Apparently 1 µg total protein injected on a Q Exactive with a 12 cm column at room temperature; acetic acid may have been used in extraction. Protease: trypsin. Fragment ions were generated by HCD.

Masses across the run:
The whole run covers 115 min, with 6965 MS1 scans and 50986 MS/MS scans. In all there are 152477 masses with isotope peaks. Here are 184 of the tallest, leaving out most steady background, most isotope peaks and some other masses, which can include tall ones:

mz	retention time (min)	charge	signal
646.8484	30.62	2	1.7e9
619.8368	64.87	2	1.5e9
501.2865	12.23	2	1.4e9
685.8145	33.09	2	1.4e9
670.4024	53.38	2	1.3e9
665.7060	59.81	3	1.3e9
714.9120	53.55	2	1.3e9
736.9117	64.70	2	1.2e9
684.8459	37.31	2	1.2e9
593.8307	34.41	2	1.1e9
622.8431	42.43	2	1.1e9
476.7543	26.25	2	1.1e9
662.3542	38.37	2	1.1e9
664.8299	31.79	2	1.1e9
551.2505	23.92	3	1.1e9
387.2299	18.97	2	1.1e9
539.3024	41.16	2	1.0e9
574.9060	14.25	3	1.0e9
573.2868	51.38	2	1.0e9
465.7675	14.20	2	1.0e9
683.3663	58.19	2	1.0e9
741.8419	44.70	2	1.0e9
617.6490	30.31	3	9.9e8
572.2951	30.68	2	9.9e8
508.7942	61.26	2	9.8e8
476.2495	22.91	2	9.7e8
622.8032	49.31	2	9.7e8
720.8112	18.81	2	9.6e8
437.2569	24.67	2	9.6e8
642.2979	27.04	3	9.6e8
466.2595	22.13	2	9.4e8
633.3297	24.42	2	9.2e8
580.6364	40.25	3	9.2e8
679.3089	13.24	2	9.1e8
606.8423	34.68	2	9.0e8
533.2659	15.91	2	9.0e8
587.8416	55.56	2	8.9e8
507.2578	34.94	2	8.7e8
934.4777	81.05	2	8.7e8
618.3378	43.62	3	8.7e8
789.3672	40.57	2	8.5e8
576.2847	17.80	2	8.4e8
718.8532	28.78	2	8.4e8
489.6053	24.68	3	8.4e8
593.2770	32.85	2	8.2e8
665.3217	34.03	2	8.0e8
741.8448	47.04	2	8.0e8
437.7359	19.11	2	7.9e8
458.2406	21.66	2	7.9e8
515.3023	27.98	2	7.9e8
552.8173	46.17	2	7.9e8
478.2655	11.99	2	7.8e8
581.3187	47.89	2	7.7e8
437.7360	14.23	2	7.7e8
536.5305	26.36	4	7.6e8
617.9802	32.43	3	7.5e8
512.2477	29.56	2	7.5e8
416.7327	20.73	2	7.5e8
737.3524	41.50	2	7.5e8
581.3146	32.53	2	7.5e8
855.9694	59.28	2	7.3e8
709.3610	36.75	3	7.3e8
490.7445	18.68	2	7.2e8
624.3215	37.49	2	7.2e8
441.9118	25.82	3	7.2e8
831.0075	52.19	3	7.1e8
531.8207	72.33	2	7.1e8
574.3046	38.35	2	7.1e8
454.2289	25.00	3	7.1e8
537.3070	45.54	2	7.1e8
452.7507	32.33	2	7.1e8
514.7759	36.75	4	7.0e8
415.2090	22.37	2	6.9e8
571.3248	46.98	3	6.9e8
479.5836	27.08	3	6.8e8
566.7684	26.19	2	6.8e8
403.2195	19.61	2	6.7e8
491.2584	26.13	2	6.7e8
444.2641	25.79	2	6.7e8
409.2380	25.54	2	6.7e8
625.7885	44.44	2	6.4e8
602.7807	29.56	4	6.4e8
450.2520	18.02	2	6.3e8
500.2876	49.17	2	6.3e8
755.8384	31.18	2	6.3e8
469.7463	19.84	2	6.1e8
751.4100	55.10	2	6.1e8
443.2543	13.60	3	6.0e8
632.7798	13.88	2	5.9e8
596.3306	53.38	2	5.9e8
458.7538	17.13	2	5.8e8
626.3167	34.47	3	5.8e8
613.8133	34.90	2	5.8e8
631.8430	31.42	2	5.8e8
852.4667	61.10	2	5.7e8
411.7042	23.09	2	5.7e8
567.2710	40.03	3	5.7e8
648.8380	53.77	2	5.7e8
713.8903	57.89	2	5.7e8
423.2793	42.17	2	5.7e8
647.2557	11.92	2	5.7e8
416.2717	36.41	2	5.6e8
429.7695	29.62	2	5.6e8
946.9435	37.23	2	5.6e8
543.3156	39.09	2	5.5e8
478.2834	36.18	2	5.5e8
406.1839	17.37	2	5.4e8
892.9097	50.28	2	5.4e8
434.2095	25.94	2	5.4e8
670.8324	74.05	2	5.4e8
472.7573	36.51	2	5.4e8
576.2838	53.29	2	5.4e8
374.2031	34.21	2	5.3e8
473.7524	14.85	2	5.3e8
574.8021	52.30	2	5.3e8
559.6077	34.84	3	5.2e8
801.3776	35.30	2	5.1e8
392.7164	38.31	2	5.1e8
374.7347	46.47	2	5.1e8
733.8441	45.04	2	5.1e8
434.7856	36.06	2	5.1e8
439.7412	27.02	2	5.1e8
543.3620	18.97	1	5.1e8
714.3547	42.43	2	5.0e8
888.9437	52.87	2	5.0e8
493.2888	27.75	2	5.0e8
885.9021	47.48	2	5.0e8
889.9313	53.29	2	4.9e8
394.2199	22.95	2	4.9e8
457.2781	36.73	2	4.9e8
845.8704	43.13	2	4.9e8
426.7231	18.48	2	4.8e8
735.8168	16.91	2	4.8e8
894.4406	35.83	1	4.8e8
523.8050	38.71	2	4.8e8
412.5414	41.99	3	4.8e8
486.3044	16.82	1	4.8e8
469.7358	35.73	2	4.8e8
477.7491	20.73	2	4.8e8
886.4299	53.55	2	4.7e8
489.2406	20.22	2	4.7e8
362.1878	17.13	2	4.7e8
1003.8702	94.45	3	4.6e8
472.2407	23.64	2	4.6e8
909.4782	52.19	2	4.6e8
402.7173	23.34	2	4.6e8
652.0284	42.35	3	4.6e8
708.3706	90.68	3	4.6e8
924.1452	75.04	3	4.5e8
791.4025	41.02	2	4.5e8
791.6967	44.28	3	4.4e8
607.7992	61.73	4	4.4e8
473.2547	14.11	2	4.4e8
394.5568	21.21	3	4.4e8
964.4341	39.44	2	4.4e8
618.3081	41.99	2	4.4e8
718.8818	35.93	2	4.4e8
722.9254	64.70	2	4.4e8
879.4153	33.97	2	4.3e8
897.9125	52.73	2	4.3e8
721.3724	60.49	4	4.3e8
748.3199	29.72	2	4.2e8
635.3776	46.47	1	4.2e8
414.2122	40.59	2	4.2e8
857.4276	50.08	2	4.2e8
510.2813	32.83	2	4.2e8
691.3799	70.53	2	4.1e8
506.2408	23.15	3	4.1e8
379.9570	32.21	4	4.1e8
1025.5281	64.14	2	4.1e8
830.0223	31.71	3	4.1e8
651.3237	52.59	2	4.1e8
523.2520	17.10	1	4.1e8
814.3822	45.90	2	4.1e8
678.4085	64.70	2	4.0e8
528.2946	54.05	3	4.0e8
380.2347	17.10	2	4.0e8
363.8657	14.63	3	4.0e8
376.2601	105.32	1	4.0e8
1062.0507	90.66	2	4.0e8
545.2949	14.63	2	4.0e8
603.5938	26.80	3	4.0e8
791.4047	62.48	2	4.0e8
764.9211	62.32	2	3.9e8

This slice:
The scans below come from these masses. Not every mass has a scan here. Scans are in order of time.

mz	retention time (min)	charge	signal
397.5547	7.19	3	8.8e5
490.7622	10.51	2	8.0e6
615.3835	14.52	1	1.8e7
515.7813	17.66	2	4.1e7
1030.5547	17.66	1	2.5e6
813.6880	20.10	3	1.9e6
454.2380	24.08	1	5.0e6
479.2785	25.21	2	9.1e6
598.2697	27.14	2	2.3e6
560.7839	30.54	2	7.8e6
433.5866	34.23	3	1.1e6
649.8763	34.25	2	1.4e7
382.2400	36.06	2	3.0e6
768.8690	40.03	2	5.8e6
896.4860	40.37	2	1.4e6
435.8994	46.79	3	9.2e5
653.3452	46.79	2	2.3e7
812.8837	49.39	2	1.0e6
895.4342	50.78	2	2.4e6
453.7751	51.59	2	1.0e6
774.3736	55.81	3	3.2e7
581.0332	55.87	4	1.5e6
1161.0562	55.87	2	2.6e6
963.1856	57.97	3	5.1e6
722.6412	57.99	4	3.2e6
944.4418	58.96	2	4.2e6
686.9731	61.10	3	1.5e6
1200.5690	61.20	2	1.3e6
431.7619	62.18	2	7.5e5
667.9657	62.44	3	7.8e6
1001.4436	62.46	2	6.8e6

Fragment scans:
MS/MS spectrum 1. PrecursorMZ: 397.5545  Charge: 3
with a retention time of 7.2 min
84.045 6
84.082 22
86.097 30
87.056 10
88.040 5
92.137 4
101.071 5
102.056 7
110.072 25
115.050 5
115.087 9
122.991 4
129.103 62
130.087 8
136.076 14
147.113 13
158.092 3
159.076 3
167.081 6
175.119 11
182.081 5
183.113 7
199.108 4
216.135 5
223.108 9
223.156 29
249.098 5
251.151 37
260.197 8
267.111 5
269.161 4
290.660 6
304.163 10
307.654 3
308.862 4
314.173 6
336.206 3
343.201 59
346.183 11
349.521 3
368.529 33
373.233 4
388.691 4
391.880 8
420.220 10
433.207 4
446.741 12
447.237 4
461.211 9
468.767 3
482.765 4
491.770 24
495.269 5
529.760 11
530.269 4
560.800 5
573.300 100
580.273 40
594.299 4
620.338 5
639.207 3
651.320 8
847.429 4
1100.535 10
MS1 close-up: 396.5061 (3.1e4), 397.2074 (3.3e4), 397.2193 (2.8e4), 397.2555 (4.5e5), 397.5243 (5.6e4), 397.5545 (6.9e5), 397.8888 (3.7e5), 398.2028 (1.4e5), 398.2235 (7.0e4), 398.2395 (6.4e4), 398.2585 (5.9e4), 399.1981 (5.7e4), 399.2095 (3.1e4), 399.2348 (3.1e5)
Fragment ions: -
Best candidate: none found

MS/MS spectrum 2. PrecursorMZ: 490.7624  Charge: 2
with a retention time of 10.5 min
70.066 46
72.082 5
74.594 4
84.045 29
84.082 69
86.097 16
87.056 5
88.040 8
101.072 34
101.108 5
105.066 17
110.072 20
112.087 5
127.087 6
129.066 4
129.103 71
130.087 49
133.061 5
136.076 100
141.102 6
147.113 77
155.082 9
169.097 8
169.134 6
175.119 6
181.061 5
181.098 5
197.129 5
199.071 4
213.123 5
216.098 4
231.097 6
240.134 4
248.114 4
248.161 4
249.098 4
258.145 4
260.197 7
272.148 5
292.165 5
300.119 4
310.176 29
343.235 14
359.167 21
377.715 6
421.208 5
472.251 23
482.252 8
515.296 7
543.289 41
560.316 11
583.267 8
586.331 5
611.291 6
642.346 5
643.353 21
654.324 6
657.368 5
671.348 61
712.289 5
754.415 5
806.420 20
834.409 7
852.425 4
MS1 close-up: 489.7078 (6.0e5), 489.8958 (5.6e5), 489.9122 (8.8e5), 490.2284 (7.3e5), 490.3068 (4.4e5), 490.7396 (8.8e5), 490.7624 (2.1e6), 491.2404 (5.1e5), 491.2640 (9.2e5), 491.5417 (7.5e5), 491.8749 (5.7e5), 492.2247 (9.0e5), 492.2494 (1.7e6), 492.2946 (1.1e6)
Fragment ions: Imm-Q-NH3 (84.045), Imm-K-NH3 (84.082), Imm-L/I (86.097), Imm-D (88.040), Imm-Q (101.072), Imm-K (101.108), Imm-R-NH3 (112.087), y1-H2O (129.103), y1-NH3 (130.087), Imm-Y (136.076), y1 (147.113), b5++ (272.148), y2-H2O (292.165), y2 (310.176), b3 (359.167), y3-NH3 (421.208), b4 (472.251), prec-NH3++ (482.252), a5 (515.296), b5 (543.289), a6 (643.353), b6-NH3 (654.324), b6 (671.348), a7 (806.420), b7 (834.409)
Best candidate: RSDIAQYK (confidence 0.99)

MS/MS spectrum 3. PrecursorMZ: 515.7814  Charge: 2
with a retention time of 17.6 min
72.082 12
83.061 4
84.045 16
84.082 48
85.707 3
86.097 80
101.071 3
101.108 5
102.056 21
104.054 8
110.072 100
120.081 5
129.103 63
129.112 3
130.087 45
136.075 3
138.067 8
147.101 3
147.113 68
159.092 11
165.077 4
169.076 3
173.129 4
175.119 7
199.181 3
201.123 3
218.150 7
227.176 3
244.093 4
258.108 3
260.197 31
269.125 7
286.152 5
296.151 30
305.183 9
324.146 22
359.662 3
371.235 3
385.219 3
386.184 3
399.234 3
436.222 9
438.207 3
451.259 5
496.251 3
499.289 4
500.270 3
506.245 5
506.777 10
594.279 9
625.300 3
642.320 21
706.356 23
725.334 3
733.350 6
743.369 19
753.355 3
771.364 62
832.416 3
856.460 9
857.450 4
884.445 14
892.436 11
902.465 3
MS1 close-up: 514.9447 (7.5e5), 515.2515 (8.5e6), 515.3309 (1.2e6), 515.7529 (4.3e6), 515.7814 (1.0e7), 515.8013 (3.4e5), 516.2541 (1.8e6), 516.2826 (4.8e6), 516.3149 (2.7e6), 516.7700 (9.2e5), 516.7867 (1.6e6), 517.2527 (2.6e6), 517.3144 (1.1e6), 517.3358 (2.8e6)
Fragment ions: Imm-E-H2O (84.045), Imm-K-NH3 (84.082), Imm-L/I (86.097), Imm-Q (101.071), Imm-K (101.108), a1 (102.056), y1-H2O (129.103), Imm-R (129.112), y1-NH3 (130.087), y1 (147.113), internal-DQ (244.093), internal-QE (258.108), y2 (260.197), b2-NH3 (269.125), b2 (286.152), a3 (371.235), internal-RLD (385.219), b6++ (386.184), b3 (399.234), y7++ (451.259), b4-H2O (496.251), y4-H2O (499.289), y4-NH3 (500.270), prec-H2O++ (506.777), b5-NH3 (625.300), b5 (642.320), a6 (743.369), b6-H2O (753.355), b6 (771.364), b7 (884.445)
Best candidate: ERLDQELK (confidence 0.99)
Probably mixed in: HWGGGVMSAK, 2+, precursor 515.25. Ions: y2 (218.150), y3 (305.183), b2 (324.146), y4 (436.222), b6 (594.279), y8 (706.356), y9 (892.436)

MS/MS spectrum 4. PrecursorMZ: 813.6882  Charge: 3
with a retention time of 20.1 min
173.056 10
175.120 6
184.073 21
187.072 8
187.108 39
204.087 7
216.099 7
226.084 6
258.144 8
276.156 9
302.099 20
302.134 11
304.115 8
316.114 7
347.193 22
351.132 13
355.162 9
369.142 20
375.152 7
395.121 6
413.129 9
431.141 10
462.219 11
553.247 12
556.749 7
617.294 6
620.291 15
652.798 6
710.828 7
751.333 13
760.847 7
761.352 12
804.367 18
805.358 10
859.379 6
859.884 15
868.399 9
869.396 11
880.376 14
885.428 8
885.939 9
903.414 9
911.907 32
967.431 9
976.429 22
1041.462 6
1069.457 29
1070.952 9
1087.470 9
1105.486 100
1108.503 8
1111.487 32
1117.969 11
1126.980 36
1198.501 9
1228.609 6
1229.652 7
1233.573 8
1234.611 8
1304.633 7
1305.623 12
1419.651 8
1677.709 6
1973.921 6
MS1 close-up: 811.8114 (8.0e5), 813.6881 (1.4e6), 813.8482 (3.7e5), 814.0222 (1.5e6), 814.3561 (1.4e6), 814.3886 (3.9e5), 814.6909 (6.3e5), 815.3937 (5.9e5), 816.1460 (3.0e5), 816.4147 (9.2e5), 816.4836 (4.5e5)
Fragment ions: internal-DG (173.056), internal-GE (187.072), b2 (187.108), internal-SQ (216.099), y2-H2O (258.144), y2 (276.156), internal-DGE (302.099), b3 (302.134), internal-STD (304.115), internal-GEE (316.114), y3 (347.193), internal-PQE (355.162), internal-STDA (375.152), internal-DGEE (431.141), y4 (462.219), y10++ (553.247), y11++ (617.294), y6 (620.291), y7 (751.333), y14++ (760.847), y14++ M+1 (761.352), y15++ (804.367), y16-H2O++ (859.379), y16-NH3++ (859.884), y16++ (868.399), y8 (880.376), y17-NH3++ (903.414), y17++ (911.907), y18-H2O++ (967.431), y18++ (976.429), y20++ (1069.457), y10-H2O (1087.470), y10 (1105.486), y21-H2O++ (1117.969), y21++ (1126.980), y11 (1233.573), y12 (1304.633), y13 (1419.651)
Best candidate: SVDGEESQSTDAKPQEMSADAEK (confidence 0.99)

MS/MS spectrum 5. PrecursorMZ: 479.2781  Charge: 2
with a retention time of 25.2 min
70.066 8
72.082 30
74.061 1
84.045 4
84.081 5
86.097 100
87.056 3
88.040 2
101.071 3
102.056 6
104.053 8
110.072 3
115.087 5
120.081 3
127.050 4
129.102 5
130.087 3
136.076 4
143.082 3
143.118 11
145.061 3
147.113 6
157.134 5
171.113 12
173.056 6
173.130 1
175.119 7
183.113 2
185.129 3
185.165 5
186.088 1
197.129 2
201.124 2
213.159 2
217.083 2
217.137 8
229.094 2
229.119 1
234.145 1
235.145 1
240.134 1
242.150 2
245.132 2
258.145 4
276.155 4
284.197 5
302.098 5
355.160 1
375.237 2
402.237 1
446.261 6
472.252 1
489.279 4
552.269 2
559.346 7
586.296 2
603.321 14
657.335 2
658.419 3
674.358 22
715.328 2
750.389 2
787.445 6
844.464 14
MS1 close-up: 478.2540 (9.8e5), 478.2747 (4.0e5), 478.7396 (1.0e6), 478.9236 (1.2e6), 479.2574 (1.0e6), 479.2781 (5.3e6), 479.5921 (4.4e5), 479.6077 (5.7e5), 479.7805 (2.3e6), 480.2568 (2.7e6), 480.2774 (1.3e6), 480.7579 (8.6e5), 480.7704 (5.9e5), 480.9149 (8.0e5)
Fragment ions: Imm-L/I (86.097), Imm-N (87.056), a2 (143.118), internal-LA-CO (157.134), b2 (171.113), internal-SI-CO (173.130), y1 (175.119), internal-SI-H2O (183.113), internal-LA (185.129), internal-AN (186.088), internal-SI (201.124), internal-NN (229.094), internal-GLA (242.150), b3 (284.197), y3 (375.237), y4-NH3 (472.252), y4 (489.279), y5-NH3 (586.296), y5 (603.321), y6-NH3 (657.335), y6 (674.358), y7 (787.445), y8 (844.464)
Best candidate: LGLANNSIR (confidence 0.99)

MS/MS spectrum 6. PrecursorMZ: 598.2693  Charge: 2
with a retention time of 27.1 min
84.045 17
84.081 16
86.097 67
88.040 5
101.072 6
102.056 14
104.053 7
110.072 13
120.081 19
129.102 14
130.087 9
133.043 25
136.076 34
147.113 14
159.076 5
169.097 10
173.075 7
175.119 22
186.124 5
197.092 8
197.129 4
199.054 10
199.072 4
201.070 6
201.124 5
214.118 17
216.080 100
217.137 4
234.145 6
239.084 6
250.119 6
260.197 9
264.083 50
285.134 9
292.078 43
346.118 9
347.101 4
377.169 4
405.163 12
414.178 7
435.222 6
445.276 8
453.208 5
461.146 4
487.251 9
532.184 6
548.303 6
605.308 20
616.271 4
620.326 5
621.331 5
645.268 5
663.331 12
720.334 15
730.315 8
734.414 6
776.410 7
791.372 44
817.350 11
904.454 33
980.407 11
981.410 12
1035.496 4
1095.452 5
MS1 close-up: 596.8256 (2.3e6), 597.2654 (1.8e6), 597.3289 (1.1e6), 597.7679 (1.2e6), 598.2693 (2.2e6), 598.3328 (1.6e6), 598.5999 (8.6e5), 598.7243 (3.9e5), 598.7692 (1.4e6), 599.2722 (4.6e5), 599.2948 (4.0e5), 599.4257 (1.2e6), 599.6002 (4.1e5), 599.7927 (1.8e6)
Fragment ions: Imm-Q-NH3 (84.045), Imm-K-NH3 (84.081), Imm-L/I (86.097), Imm-D (88.040), Imm-Q (101.072), Imm-M (104.053), y1-H2O (129.102), y1-NH3 (130.087), a1 (133.043), y1 (147.113), y2 (260.197), a2 (264.083), b2 (292.078), internal-C[Carbamidomethyl]GQ (346.118), internal-ADC[Carbamidomethyl] (347.101), a3 (377.169), b3 (405.163), y4 (445.276), internal-DC[Carbamidomethyl]GQ (461.146), y5 (605.308), y6 (720.334), y7 (791.372), y8 (904.454), y9 (1035.496)
Best candidate: C[Carbamidomethyl]MIADC[Carbamidomethyl]GQLK (confidence 0.99)

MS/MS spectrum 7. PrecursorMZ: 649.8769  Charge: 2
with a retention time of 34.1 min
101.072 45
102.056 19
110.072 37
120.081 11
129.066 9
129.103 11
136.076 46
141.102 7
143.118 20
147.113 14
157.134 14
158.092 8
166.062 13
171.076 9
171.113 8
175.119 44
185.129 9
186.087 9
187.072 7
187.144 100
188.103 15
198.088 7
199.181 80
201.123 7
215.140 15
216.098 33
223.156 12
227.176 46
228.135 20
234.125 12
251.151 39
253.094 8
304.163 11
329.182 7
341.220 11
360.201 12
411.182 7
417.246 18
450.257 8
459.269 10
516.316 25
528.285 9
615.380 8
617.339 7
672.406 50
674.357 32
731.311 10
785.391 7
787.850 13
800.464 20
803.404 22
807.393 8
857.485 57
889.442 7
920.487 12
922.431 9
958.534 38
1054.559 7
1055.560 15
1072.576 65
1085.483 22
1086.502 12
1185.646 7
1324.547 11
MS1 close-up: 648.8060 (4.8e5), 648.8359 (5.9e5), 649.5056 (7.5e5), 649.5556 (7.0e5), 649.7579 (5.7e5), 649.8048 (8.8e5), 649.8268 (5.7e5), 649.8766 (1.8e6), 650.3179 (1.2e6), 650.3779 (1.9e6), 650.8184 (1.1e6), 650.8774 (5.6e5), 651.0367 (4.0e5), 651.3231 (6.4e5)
Fragment ions: Imm-Q (101.072), Imm-E (102.056), y1-NH3 (158.092), y1 (175.119), internal-GQ (186.087), internal-NT-CO (188.103), internal-NT-H2O (198.088), a2 (199.181), internal-NT (216.098), b2 (227.176), internal-LN (228.135), y2 (304.163), internal-LNT (329.182), b3 (341.220), y3 (417.246), y4 (516.316), y5 (615.380), y6 (672.406), y7 (800.464), y8 (857.485), y9 (958.534), y10-H2O (1054.559), y10-NH3 (1055.560), y10 (1072.576)
Best candidate: ILNTGQGVVLER (confidence 0.99)

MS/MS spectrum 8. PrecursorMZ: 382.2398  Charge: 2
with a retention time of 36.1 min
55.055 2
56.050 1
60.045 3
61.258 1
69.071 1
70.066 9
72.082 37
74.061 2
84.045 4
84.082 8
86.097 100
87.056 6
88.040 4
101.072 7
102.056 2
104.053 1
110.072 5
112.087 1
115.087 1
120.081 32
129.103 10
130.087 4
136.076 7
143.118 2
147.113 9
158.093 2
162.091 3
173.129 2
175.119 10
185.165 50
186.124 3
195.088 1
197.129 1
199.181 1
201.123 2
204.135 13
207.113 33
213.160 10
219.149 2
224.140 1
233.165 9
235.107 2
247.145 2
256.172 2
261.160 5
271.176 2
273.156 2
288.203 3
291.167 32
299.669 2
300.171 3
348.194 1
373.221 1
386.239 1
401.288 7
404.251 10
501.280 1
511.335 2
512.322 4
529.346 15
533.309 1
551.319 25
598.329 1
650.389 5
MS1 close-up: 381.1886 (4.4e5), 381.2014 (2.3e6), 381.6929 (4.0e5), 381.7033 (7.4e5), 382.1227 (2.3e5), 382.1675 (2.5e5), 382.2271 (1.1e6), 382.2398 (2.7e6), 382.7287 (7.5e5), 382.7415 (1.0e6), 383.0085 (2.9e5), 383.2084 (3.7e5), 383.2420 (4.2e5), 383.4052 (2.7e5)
Fragment ions: Imm-S (60.045), Imm-V (72.082), Imm-K-NH3 (84.082), Imm-L/I (86.097), Imm-F (120.081), y1-H2O (129.103), y1-NH3 (130.087), y1 (147.113), internal-LS-CO (173.129), a2 (185.165), y2-H2O (186.124), internal-LS (201.123), y2 (204.135), b2 (213.160), internal-VF-CO (219.149), internal-FL-CO (233.165), internal-VF (247.145), internal-FL (261.160), y3-H2O (273.156), y3 (291.167), internal-FLS (348.194), y4-H2O (386.239), y4 (404.251), y5-H2O (533.309), y5 (551.319), y6 (650.389)
Best candidate: LVFLSGK (confidence 0.99)

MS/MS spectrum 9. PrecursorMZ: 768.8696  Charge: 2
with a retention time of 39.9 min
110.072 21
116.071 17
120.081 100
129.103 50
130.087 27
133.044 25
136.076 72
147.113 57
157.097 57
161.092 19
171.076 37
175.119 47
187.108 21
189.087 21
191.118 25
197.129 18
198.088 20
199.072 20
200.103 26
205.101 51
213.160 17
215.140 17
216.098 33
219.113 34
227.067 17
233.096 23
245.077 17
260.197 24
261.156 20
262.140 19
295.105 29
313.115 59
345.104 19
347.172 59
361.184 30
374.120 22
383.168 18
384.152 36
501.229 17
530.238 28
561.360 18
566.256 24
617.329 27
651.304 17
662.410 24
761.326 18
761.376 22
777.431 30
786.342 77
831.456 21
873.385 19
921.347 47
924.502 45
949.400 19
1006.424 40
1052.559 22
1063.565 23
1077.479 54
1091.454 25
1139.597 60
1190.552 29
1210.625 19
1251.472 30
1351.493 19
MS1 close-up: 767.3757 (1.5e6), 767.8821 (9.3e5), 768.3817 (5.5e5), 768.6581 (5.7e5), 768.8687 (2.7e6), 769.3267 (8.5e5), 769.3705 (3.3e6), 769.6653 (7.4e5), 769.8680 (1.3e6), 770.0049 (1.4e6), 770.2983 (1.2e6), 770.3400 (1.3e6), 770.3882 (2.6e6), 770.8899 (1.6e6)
Fragment ions: Imm-H (110.072), Imm-F (120.081), y1-H2O (129.103), y1-NH3 (130.087), y1 (147.113), a2 (191.118), b2 (219.113), y2 (262.140), b3 (347.172), y4 (530.238), y11-NH3++ (651.304), y7 (873.385), y9 (1077.479), y10 (1190.552)
Best candidate: FAQIGFSQQHMDK (confidence 0.99)

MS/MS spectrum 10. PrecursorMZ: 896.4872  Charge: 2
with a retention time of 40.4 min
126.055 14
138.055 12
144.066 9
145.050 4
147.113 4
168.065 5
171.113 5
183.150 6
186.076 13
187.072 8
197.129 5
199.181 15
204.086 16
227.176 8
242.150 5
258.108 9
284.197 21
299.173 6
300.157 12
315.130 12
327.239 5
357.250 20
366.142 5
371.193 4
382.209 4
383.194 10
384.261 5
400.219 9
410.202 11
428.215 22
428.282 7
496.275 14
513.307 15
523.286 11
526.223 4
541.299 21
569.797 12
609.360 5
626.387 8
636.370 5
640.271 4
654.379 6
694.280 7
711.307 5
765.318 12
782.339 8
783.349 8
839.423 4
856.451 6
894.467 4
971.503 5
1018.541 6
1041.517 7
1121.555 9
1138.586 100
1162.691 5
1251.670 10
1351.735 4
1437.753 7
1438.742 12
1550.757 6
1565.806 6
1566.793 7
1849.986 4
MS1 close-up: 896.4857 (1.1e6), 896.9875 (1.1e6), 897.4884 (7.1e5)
Fragment ions: y1 (147.113), internal-LG (171.113), internal-GE (187.072), a2 (199.181), b2 (227.176), internal-LGA (242.150), internal-AGE (258.108), b3 (284.197), internal-LGAG (299.173), internal-GEL (300.157), internal-ENA (315.130), y3 (357.250), internal-AGEL (371.193), y4 (428.282), a6 (513.307), b6-H2O (523.286), internal-PANNE (526.223), b6 (541.299), y11++ (569.797), a7 (626.387), b7-H2O (636.370), internal-PANNEN (640.271), b7 (654.379), y8-NH3 (839.423), y8 (856.451), y11-NH3 (1121.555), y11 (1138.586), y12 (1251.670), y14 (1437.753), y16 (1565.806)
Best candidate: ILGAGELPANNENAAPIK (confidence 0.99)

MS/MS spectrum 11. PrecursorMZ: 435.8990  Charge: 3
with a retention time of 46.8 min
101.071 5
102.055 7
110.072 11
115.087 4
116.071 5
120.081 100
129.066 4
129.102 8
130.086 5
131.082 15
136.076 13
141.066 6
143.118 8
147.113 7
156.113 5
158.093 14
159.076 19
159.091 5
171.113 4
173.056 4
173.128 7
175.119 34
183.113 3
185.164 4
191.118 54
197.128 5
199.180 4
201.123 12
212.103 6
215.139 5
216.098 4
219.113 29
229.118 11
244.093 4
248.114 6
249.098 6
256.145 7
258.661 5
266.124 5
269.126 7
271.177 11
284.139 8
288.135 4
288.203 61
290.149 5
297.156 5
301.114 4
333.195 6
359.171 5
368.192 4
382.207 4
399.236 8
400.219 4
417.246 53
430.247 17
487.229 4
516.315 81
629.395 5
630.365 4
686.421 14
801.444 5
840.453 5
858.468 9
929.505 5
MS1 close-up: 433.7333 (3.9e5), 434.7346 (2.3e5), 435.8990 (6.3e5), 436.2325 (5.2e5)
Fragment ions: internal-AG-CO (101.071), Imm-E (102.055), Imm-F (120.081), internal-AG (129.066), internal-AS-CO (131.082), internal-AS-H2O (141.066), internal-GL-CO (143.118), y1-NH3 (158.093), internal-AS (159.076), internal-GL (171.113), internal-GD (173.056), y1 (175.119), a2 (191.118), internal-VE-CO (201.123), internal-SAG (216.098), b2 (219.113), internal-VE (229.118), internal-AGD (244.093), y4++ (258.661), y2-NH3 (271.177), y2 (288.203), b3 (290.149), internal-AGDG (301.114), b4-H2O (359.171), y3-H2O (399.236), y3-NH3 (400.219), y3 (417.246), b6-H2O (487.229), y4 (516.315), y5 (629.395), y6 (686.421), y7 (801.444), y8-H2O (840.453), y8 (858.468), y9 (929.505)
Best candidate: AFASAGDGLVELR (confidence 0.99)

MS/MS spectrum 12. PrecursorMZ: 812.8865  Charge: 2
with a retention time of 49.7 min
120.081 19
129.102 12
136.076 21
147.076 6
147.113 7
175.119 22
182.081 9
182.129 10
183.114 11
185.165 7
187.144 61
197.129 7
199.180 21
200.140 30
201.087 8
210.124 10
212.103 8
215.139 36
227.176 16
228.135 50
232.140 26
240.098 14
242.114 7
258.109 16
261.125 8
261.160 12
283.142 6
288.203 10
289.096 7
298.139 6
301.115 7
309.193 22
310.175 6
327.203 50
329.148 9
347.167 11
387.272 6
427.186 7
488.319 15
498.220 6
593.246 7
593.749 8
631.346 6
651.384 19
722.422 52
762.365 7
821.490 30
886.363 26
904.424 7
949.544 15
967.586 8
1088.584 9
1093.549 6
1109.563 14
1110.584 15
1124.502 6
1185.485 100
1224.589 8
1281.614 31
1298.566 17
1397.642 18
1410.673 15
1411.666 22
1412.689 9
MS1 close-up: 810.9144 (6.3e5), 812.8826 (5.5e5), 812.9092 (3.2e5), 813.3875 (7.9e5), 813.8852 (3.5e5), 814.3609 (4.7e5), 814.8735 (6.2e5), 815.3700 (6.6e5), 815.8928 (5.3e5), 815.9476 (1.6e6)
Fragment ions: Imm-F (120.081), Imm-Y (136.076), y1 (175.119), a2 (200.140), b2-H2O (210.124), b2 (228.135), y2 (232.140), b3-H2O (309.193), b3-NH3 (310.175), b3 (327.203), y3 (347.167), y11++ (593.246), y11++ M+1 (593.749), y8 (886.363), y11 (1185.485), y12 (1298.566), y13 (1397.642)
Best candidate: QVVIPSDFGYGDDGR (confidence 0.99)

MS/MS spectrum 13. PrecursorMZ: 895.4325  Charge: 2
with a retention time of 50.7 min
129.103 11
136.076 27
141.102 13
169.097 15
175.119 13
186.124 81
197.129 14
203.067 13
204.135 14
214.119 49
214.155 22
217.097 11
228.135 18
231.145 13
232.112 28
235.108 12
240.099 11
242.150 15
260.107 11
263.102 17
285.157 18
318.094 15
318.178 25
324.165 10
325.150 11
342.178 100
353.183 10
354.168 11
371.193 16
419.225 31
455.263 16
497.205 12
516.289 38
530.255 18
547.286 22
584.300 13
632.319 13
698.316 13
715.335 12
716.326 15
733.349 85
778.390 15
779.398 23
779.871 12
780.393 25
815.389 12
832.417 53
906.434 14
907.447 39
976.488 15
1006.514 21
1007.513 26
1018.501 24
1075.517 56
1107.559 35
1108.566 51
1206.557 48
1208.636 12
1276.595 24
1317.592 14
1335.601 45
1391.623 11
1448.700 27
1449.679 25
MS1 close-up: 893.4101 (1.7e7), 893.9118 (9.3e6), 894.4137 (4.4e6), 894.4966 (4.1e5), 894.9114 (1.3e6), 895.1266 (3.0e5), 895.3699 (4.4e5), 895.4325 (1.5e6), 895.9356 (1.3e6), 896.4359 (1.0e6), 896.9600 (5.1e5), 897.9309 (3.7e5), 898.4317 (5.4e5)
Fragment ions: y1-H2O (129.103), a2 (186.124), y2 (204.135), b2 (214.119), internal-QI-CO (214.155), internal-VQ (228.135), internal-QI (242.150), y3 (318.178), b3-H2O (324.165), b3-NH3 (325.150), b3 (342.178), internal-QIE-H2O (353.183), internal-QIE (371.193), y4 (419.225), b4 (455.263), y5-NH3 (530.255), y5 (547.286), b5 (584.300), b6-NH3 (698.316), y7-NH3 (716.326), y7 (733.349), y14-H2O++ (779.871), y8-NH3 (815.389), y8 (832.417), y9 (1018.501), y10 (1075.517), y11 (1206.557), y12-H2O (1317.592), y12 (1335.601)
Best candidate: NVQIEMGWVGEQTNGK (confidence 0.99)

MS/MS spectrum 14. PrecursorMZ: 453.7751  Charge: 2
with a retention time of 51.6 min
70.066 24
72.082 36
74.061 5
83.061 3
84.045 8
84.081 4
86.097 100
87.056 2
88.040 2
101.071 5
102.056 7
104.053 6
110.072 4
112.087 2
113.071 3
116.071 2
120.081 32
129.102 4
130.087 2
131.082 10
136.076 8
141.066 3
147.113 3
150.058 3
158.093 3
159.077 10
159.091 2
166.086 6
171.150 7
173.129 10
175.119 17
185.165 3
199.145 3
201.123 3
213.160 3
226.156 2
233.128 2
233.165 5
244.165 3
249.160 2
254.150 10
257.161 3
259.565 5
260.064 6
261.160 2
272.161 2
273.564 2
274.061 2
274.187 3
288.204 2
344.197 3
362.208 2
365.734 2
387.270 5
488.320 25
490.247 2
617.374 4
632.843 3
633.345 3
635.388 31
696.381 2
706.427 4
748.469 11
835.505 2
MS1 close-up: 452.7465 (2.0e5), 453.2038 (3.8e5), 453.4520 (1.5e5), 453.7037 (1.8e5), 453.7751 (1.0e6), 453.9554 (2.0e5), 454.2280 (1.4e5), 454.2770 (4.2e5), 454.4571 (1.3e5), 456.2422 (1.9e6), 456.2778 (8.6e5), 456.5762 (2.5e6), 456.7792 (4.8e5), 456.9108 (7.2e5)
Fragment ions: Imm-V (72.082), Imm-T (74.061), Imm-L/I (86.097), Imm-R-NH3 (112.087), Imm-F (120.081), a2 (131.082), b2-H2O (141.066), y1-NH3 (158.093), b2 (159.077), internal-SL-CO (173.129), y1 (175.119), internal-LV-CO (185.165), internal-SL (201.123), internal-LV (213.160), internal-LF-CO (233.165), a3 (244.165), b3-H2O (254.150), y2-NH3 (257.161), internal-LF (261.160), b3 (272.161), y2 (274.187), internal-LFT-H2O (344.197), internal-LFT (362.208), y6-H2O++ (365.734), y3 (387.270), y4 (488.320), y5-H2O (617.374), y5 (635.388), y6 (748.469), y7 (835.505)
Best candidate: ASLFTLVR (confidence 0.99)

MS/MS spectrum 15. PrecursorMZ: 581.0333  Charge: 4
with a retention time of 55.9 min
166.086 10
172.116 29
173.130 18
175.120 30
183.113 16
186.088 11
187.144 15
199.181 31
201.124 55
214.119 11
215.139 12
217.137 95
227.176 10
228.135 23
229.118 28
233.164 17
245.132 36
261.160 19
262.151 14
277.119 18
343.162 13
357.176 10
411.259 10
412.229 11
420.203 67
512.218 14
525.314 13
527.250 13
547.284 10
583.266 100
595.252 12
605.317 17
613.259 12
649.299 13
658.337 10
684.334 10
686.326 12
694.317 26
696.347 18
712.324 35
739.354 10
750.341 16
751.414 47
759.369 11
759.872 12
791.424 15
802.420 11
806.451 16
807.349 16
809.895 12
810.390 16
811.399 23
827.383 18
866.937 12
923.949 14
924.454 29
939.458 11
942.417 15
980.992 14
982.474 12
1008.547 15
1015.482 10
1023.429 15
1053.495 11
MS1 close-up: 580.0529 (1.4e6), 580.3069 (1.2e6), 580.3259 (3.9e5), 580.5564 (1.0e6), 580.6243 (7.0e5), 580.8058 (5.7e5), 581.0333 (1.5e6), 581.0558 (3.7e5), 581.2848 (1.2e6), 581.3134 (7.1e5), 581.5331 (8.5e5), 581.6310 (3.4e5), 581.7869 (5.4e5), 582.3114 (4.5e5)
Fragment ions: y1 (175.120), internal-NID (343.162), y4 (420.203), b5 (512.218), b10++ (527.250), y5 (583.266), b6-H2O (595.252), b6 (613.259), a7 (684.334), b7-H2O (694.317), y6 (696.347), b7 (712.324), b14-NH3++ (739.354), b8 (811.399), y7 (827.383), b9 (939.458), y8 (942.417), b10 (1053.495)
Best candidate: TEHGSTVVQNVNIDMIYGGMR (confidence 0.99)

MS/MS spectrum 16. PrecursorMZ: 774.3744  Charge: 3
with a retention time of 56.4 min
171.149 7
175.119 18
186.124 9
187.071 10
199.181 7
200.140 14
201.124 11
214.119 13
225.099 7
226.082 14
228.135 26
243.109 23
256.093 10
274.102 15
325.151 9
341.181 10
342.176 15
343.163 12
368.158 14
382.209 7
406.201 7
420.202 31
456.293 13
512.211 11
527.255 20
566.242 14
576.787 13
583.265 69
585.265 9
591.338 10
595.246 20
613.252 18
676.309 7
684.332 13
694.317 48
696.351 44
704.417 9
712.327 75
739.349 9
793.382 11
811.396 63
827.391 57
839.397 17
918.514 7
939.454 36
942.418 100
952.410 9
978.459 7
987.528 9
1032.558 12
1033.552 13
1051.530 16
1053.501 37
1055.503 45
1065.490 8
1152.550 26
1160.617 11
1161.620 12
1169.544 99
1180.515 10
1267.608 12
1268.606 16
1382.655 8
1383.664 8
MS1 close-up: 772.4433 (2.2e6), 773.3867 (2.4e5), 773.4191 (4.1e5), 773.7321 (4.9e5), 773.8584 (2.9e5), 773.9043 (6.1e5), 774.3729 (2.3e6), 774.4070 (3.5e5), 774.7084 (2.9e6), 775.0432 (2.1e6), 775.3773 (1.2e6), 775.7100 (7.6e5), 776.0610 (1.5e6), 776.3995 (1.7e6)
The same neutral mass as scan 15, at another charge. The peaks in common include scan 15's b10, b10++, y1, y4, y5, y6, y7 and y8.
Fragment ions: y1 (175.119), internal-NV-CO (186.124), internal-VQ-CO (200.140), internal-TV (201.124), internal-NV (214.119), internal-VQ (228.135), internal-QN (243.109), internal-VQN (342.176), internal-NID (343.163), b3 (368.158), b8++ (406.201), y4 (420.202), b5 (512.211), b10++ (527.255), y5-NH3 (566.242), b11++ (576.787), y5 (583.265), a6 (585.265), b6-H2O (595.246), b6 (613.252), a7 (684.332), b7-H2O (694.317), y6 (696.351), b7 (712.327), b14-NH3++ (739.349), b8-H2O (793.382), b8 (811.396), y7 (827.391), b9 (939.454), y8 (942.418), b10 (1053.501), y9 (1055.503), b20-NH3++ (1065.490), y10 (1169.544), y11 (1268.606), y12 (1382.655), y12 M+1 (1383.664)
Best candidate: TEHGSTVVQNVNIDMIYGGMR (confidence 0.99)

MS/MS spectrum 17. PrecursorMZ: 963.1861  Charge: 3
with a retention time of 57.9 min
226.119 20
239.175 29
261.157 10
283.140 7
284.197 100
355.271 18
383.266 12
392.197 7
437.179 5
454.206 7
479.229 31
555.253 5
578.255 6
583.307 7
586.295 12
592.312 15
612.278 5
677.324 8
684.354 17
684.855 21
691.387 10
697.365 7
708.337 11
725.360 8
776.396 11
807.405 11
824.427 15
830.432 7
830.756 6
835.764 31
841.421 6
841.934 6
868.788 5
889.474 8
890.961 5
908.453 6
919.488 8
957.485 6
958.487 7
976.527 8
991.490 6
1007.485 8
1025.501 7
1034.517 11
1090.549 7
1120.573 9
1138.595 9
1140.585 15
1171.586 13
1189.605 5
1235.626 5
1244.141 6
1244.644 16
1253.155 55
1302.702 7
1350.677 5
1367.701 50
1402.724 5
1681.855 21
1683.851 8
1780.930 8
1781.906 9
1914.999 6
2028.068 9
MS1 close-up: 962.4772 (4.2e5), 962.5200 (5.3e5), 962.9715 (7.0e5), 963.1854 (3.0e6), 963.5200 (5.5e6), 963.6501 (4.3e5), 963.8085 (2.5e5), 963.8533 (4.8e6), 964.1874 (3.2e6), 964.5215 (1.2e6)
Fragment ions: internal-PQ (226.119), y2 (261.157), internal-PQG (283.140), b3 (284.197), a4 (355.271), b4 (383.266), y3 (392.197), internal-PQGGN (454.206), y4 (479.229), internal-PQGGNT (555.253), internal-PVHDE (578.255), y10++ (586.295), y5 (592.312), internal-PVHDEV (677.324), y12++ (684.354), y12++ M+1 (684.855), y6 (691.387), y16++ (841.421), y26+++ (868.788), y17++ (890.961), y8 (919.488), b11-H2O (976.527), y9 (1034.517), y23++ (1140.585), y10 (1171.586), y25-H2O++ (1244.141), y25-NH3++ (1244.644), y25++ (1253.155), b15-H2O (1302.702), y12-NH3 (1350.677), y12 (1367.701), y16 (1681.855), y17 (1780.930)
Best candidate: LAVVPQGGNTGLVGGSIPVHDEVVISMNK (confidence 0.99)

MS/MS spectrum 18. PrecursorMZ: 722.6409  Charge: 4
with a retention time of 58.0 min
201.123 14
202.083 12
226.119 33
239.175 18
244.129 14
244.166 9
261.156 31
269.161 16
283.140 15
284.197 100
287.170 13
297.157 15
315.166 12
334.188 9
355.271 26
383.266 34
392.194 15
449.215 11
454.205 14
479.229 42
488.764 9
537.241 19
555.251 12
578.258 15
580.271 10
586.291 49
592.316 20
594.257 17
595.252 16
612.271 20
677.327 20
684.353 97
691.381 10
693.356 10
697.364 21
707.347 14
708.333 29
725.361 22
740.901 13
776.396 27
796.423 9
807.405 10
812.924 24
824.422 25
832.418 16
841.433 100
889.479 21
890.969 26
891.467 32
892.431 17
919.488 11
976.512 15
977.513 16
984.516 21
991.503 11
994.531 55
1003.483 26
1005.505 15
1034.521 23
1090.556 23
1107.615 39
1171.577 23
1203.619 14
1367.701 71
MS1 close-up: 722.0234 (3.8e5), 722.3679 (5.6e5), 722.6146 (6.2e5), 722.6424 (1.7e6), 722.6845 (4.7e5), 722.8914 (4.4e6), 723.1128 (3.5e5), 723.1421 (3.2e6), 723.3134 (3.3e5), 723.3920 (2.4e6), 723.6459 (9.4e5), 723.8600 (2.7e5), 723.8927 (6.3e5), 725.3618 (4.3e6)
Same neutral mass as scan 17, at another charge and at about the same time. Shared peaks include scan 17's y8, y9, y10, y10++, y12, y12++, y16++ and y17++.
Fragment ions: internal-SI (201.123), internal-GGS (202.083), internal-PQ (226.119), y2-NH3 (244.129), y2 (261.156), internal-PQG (283.140), b3 (284.197), internal-GGSI (315.166), internal-PVH (334.188), a4 (355.271), b4 (383.266), y3 (392.194), internal-PVHD (449.215), internal-PQGGN (454.205), y4 (479.229), internal-PQGGNT (555.251), internal-PVHDE (578.258), y10++ (586.291), y5 (592.316), internal-PVHDEV (677.327), y12++ (684.353), y6 (691.381), y13++ (740.901), y15++ (812.924), y16++ (841.433), y17++ (890.969), y17++ M+1 (891.467), y8 (919.488), b11-H2O (976.512), b11-NH3 (977.513), b11 (994.531), y9 (1034.521), b12 (1107.615), y10 (1171.577), y12 (1367.701)
Best candidate: LAVVPQGGNTGLVGGSIPVHDEVVISMNK (confidence 0.99)

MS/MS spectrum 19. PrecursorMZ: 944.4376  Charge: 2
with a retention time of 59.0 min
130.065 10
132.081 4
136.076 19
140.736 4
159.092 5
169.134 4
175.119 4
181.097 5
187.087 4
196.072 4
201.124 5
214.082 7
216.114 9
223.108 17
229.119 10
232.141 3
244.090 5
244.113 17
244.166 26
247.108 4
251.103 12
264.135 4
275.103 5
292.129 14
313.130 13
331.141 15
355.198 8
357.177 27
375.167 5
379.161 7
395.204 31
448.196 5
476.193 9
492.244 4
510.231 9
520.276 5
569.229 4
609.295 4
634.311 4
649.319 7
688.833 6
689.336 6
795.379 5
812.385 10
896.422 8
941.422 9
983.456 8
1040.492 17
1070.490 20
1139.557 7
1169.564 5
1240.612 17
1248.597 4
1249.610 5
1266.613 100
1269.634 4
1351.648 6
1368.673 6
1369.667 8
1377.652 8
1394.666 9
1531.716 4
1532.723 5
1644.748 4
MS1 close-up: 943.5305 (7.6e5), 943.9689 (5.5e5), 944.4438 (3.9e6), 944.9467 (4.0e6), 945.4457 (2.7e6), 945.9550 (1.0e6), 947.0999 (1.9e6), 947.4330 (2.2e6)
Fragment ions: Imm-Y (136.076), Imm-W (159.092), y1 (175.119), a2 (216.114), internal-SY-CO (223.108), y2 (232.141), internal-SY (251.103), internal-YQ-CO (264.135), internal-YQ (292.129), b3-H2O (313.130), b3 (331.141), internal-STW (375.167), internal-SYQ (379.161), y3 (395.204), b4-H2O (476.193), y4 (510.231), y5 (609.295), y12-H2O++ (688.833), y12-H2O++ M+1 (689.336), y6 (795.379), y7 (896.422), y8 (983.456), y9 (1070.490), y10 (1169.564), y11-H2O (1248.597), y11-H2O M+1 (1249.610), y11 (1266.613), y12-NH3 (1377.652), y12 (1394.666)
Best candidate: GWSYQPVSSTWVDYGR (confidence 0.99)

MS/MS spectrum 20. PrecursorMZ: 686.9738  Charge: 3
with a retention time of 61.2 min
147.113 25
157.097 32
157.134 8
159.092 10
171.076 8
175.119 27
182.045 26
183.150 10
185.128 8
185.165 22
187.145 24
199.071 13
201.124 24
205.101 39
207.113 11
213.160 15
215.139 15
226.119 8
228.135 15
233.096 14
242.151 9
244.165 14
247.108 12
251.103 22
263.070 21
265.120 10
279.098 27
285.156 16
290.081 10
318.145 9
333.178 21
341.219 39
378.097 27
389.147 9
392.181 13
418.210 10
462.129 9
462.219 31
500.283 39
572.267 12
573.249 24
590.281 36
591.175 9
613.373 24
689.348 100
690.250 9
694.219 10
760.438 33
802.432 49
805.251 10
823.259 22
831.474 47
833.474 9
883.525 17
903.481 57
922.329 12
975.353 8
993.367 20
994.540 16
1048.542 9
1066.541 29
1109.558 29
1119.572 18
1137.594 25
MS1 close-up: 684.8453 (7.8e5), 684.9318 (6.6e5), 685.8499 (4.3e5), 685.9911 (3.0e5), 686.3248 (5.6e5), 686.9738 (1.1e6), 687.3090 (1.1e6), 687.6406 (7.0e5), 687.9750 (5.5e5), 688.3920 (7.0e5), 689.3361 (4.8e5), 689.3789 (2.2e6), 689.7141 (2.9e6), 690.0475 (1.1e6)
Fragment ions: y1 (147.113), internal-IV-CO (185.165), internal-TI-CO (187.145), a2 (205.101), internal-IV (213.160), internal-TI (215.139), internal-VQ (228.135), b2 (233.096), internal-YT-H2O (247.108), internal-YT (265.120), internal-C[Carbamidomethyl]E (290.081), y3 (333.178), internal-IVQ (341.219), internal-C[Carbamidomethyl]EV (389.147), internal-EGDC[Carbamidomethyl] (462.129), y4 (462.219), y5-H2O (572.267), y5-NH3 (573.249), y5 (590.281), y6 (689.348), b6 (694.219), y7 (802.432), b7-H2O (805.251), b7 (823.259), y8 (903.481), b8 (922.329), b9-H2O (975.353), b9 (993.367), y9-H2O (1048.542), y9 (1066.541), y10-H2O (1119.572)
Best candidate: TMEGDC[Carbamidomethyl]EVAYTIVQEGEK (confidence 0.99)

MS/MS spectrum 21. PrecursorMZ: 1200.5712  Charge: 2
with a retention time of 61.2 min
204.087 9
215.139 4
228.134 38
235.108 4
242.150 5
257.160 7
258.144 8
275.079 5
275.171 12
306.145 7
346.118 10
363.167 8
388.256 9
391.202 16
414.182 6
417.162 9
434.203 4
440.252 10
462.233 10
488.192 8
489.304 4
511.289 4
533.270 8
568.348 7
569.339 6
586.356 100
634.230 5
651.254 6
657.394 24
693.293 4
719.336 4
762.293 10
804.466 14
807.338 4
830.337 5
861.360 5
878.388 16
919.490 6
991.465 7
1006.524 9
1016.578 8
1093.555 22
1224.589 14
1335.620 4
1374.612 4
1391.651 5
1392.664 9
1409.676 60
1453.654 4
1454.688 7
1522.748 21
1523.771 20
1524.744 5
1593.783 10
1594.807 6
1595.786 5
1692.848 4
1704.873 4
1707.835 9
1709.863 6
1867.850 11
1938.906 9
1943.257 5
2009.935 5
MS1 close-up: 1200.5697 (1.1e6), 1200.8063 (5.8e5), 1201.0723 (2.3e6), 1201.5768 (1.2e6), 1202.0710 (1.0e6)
Fragment ions: internal-TL (215.139), b2 (228.134), internal-YA (235.108), internal-LQ (242.150), y2-H2O (257.160), y2-NH3 (258.144), internal-C[Carbamidomethyl]N (275.079), y2 (275.171), internal-YAA (306.145), internal-AC[Carbamidomethyl]N (346.118), internal-QYA (363.167), y3 (388.256), b3 (391.202), internal-QYAA (434.203), internal-PTLQ (440.252), b4 (462.233), y4 (489.304), b5 (533.270), y5-H2O (568.348), y5-NH3 (569.339), y5 (586.356), y6 (657.394), b6 (693.293), y7 (804.466), b7 (807.338), b8-NH3 (861.360), b8 (878.388), y8 (919.490), b9 (991.465), y9 (1006.524), y10 (1093.555), y11 (1224.589), y12-NH3 (1335.620), y13-H2O (1391.651), y13-NH3 (1392.664), y13 (1409.676), y14 (1522.748), y15 (1593.783), y16 (1707.835), y17 (1867.850), y18 (1938.906), y19 (2009.935)
Best candidate: VQYAAC[Carbamidomethyl]NAIGQMSSDFAPTLQK (confidence 0.99)

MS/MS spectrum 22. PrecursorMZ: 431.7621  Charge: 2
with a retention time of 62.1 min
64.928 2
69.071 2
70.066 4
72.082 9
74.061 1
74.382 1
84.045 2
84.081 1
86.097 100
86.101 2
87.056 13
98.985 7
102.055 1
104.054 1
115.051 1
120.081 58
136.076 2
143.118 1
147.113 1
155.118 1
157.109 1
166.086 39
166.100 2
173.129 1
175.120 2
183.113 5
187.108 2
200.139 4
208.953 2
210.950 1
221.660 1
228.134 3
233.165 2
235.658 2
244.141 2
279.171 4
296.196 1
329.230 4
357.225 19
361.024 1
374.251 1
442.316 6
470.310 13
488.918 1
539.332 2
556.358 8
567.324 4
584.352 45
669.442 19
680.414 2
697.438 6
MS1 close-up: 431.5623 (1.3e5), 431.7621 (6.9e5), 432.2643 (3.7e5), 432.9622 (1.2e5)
Fragment ions: Imm-L/I (86.097), Imm-N (87.056), Imm-F (120.081), y1 (166.086), internal-LN-CO (200.139), internal-LN (228.134), b4++ (235.658), b2 (244.141), y2 (279.171), a3 (329.230), b3 (357.225), a4 (442.316), b4 (470.310), a5 (556.358), b5-NH3 (567.324), b5 (584.352), a6 (669.442), b6-NH3 (680.414), b6 (697.438)
Best candidate: RSILNLF (confidence 0.95)

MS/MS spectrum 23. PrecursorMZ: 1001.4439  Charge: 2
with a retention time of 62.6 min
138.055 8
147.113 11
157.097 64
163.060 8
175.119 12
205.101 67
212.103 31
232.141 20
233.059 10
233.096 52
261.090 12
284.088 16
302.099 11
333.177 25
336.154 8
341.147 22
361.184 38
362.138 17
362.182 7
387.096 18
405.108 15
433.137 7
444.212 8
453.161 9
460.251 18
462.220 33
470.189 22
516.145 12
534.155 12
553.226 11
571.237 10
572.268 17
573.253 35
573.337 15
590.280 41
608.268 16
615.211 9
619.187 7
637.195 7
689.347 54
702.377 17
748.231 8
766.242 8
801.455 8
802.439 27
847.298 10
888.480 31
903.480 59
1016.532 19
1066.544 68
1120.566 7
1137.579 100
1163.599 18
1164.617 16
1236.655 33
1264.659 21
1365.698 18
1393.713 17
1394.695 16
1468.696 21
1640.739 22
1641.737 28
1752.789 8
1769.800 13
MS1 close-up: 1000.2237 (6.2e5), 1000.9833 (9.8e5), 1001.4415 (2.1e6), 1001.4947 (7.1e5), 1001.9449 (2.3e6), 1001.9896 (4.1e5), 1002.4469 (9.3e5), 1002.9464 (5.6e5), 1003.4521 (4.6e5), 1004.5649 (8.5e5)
Compared with scan 20, this peptide measures about 57.03 Da lighter. The peaks in common include that scan's y1, y3, y4, y5, y6, y7, y8 and y9. Moved by the same mass: scan 20's b6 to 637.195, b7 to 766.242.
Fragment ions: y1 (147.113), a2 (205.101), internal-CE (233.059), b2 (233.096), internal-ME (261.090), internal-EGD-H2O (284.088), internal-EGD (302.099), y3 (333.177), internal-AYT (336.154), b3 (362.138), internal-EGDC (405.108), internal-MEGD (433.137), y4-H2O (444.212), y4 (462.220), y5-H2O (572.268), y5-NH3 (573.253), y5 (590.280), b6-H2O (619.187), b6 (637.195), y6 (689.347), b7-H2O (748.231), b7 (766.242), y7 (802.439), b8-H2O (847.298), y8 (903.480), y9 (1066.544), y10 (1137.579), y11 (1236.655), y12 (1365.698), y13 (1468.696), y15 (1640.739), y15 M+1 (1641.737), y16 (1769.800)
Best candidate: TMEGDCEVAYTIVQEGEK (confidence 0.99)

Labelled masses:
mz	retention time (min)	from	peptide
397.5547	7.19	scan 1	unlabelled
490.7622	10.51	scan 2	RSDIAQYK
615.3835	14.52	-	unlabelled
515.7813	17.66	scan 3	ERLDQELK
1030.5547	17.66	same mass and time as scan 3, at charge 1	ERLDQELK
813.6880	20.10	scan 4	SVDGEESQSTDAKPQEMSADAEK
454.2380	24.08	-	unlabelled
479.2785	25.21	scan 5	LGLANNSIR
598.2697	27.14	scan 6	C[Carbamidomethyl]MIADC[Carbamidomethyl]GQLK
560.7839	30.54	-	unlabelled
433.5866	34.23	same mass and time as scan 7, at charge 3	ILNTGQGVVLER
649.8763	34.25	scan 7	ILNTGQGVVLER
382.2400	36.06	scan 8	LVFLSGK
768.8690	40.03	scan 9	FAQIGFSQQHMDK
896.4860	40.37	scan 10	ILGAGELPANNENAAPIK
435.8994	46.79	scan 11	AFASAGDGLVELR
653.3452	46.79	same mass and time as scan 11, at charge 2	AFASAGDGLVELR
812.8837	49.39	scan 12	QVVIPSDFGYGDDGR
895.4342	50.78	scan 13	NVQIEMGWVGEQTNGK
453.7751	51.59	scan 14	ASLFTLVR
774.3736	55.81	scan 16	TEHGSTVVQNVNIDMIYGGMR
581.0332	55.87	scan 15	TEHGSTVVQNVNIDMIYGGMR
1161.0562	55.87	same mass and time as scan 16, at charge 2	TEHGSTVVQNVNIDMIYGGMR
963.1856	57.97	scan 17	LAVVPQGGNTGLVGGSIPVHDEVVISMNK
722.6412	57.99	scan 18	LAVVPQGGNTGLVGGSIPVHDEVVISMNK
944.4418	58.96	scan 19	GWSYQPVSSTWVDYGR
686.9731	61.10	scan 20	TMEGDC[Carbamidomethyl]EVAYTIVQEGEK
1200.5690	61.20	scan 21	VQYAAC[Carbamidomethyl]NAIGQMSSDFAPTLQK
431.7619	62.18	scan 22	RSILNLF
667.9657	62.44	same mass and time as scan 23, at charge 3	TMEGDCEVAYTIVQEGEK
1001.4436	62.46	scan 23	TMEGDCEVAYTIVQEGEK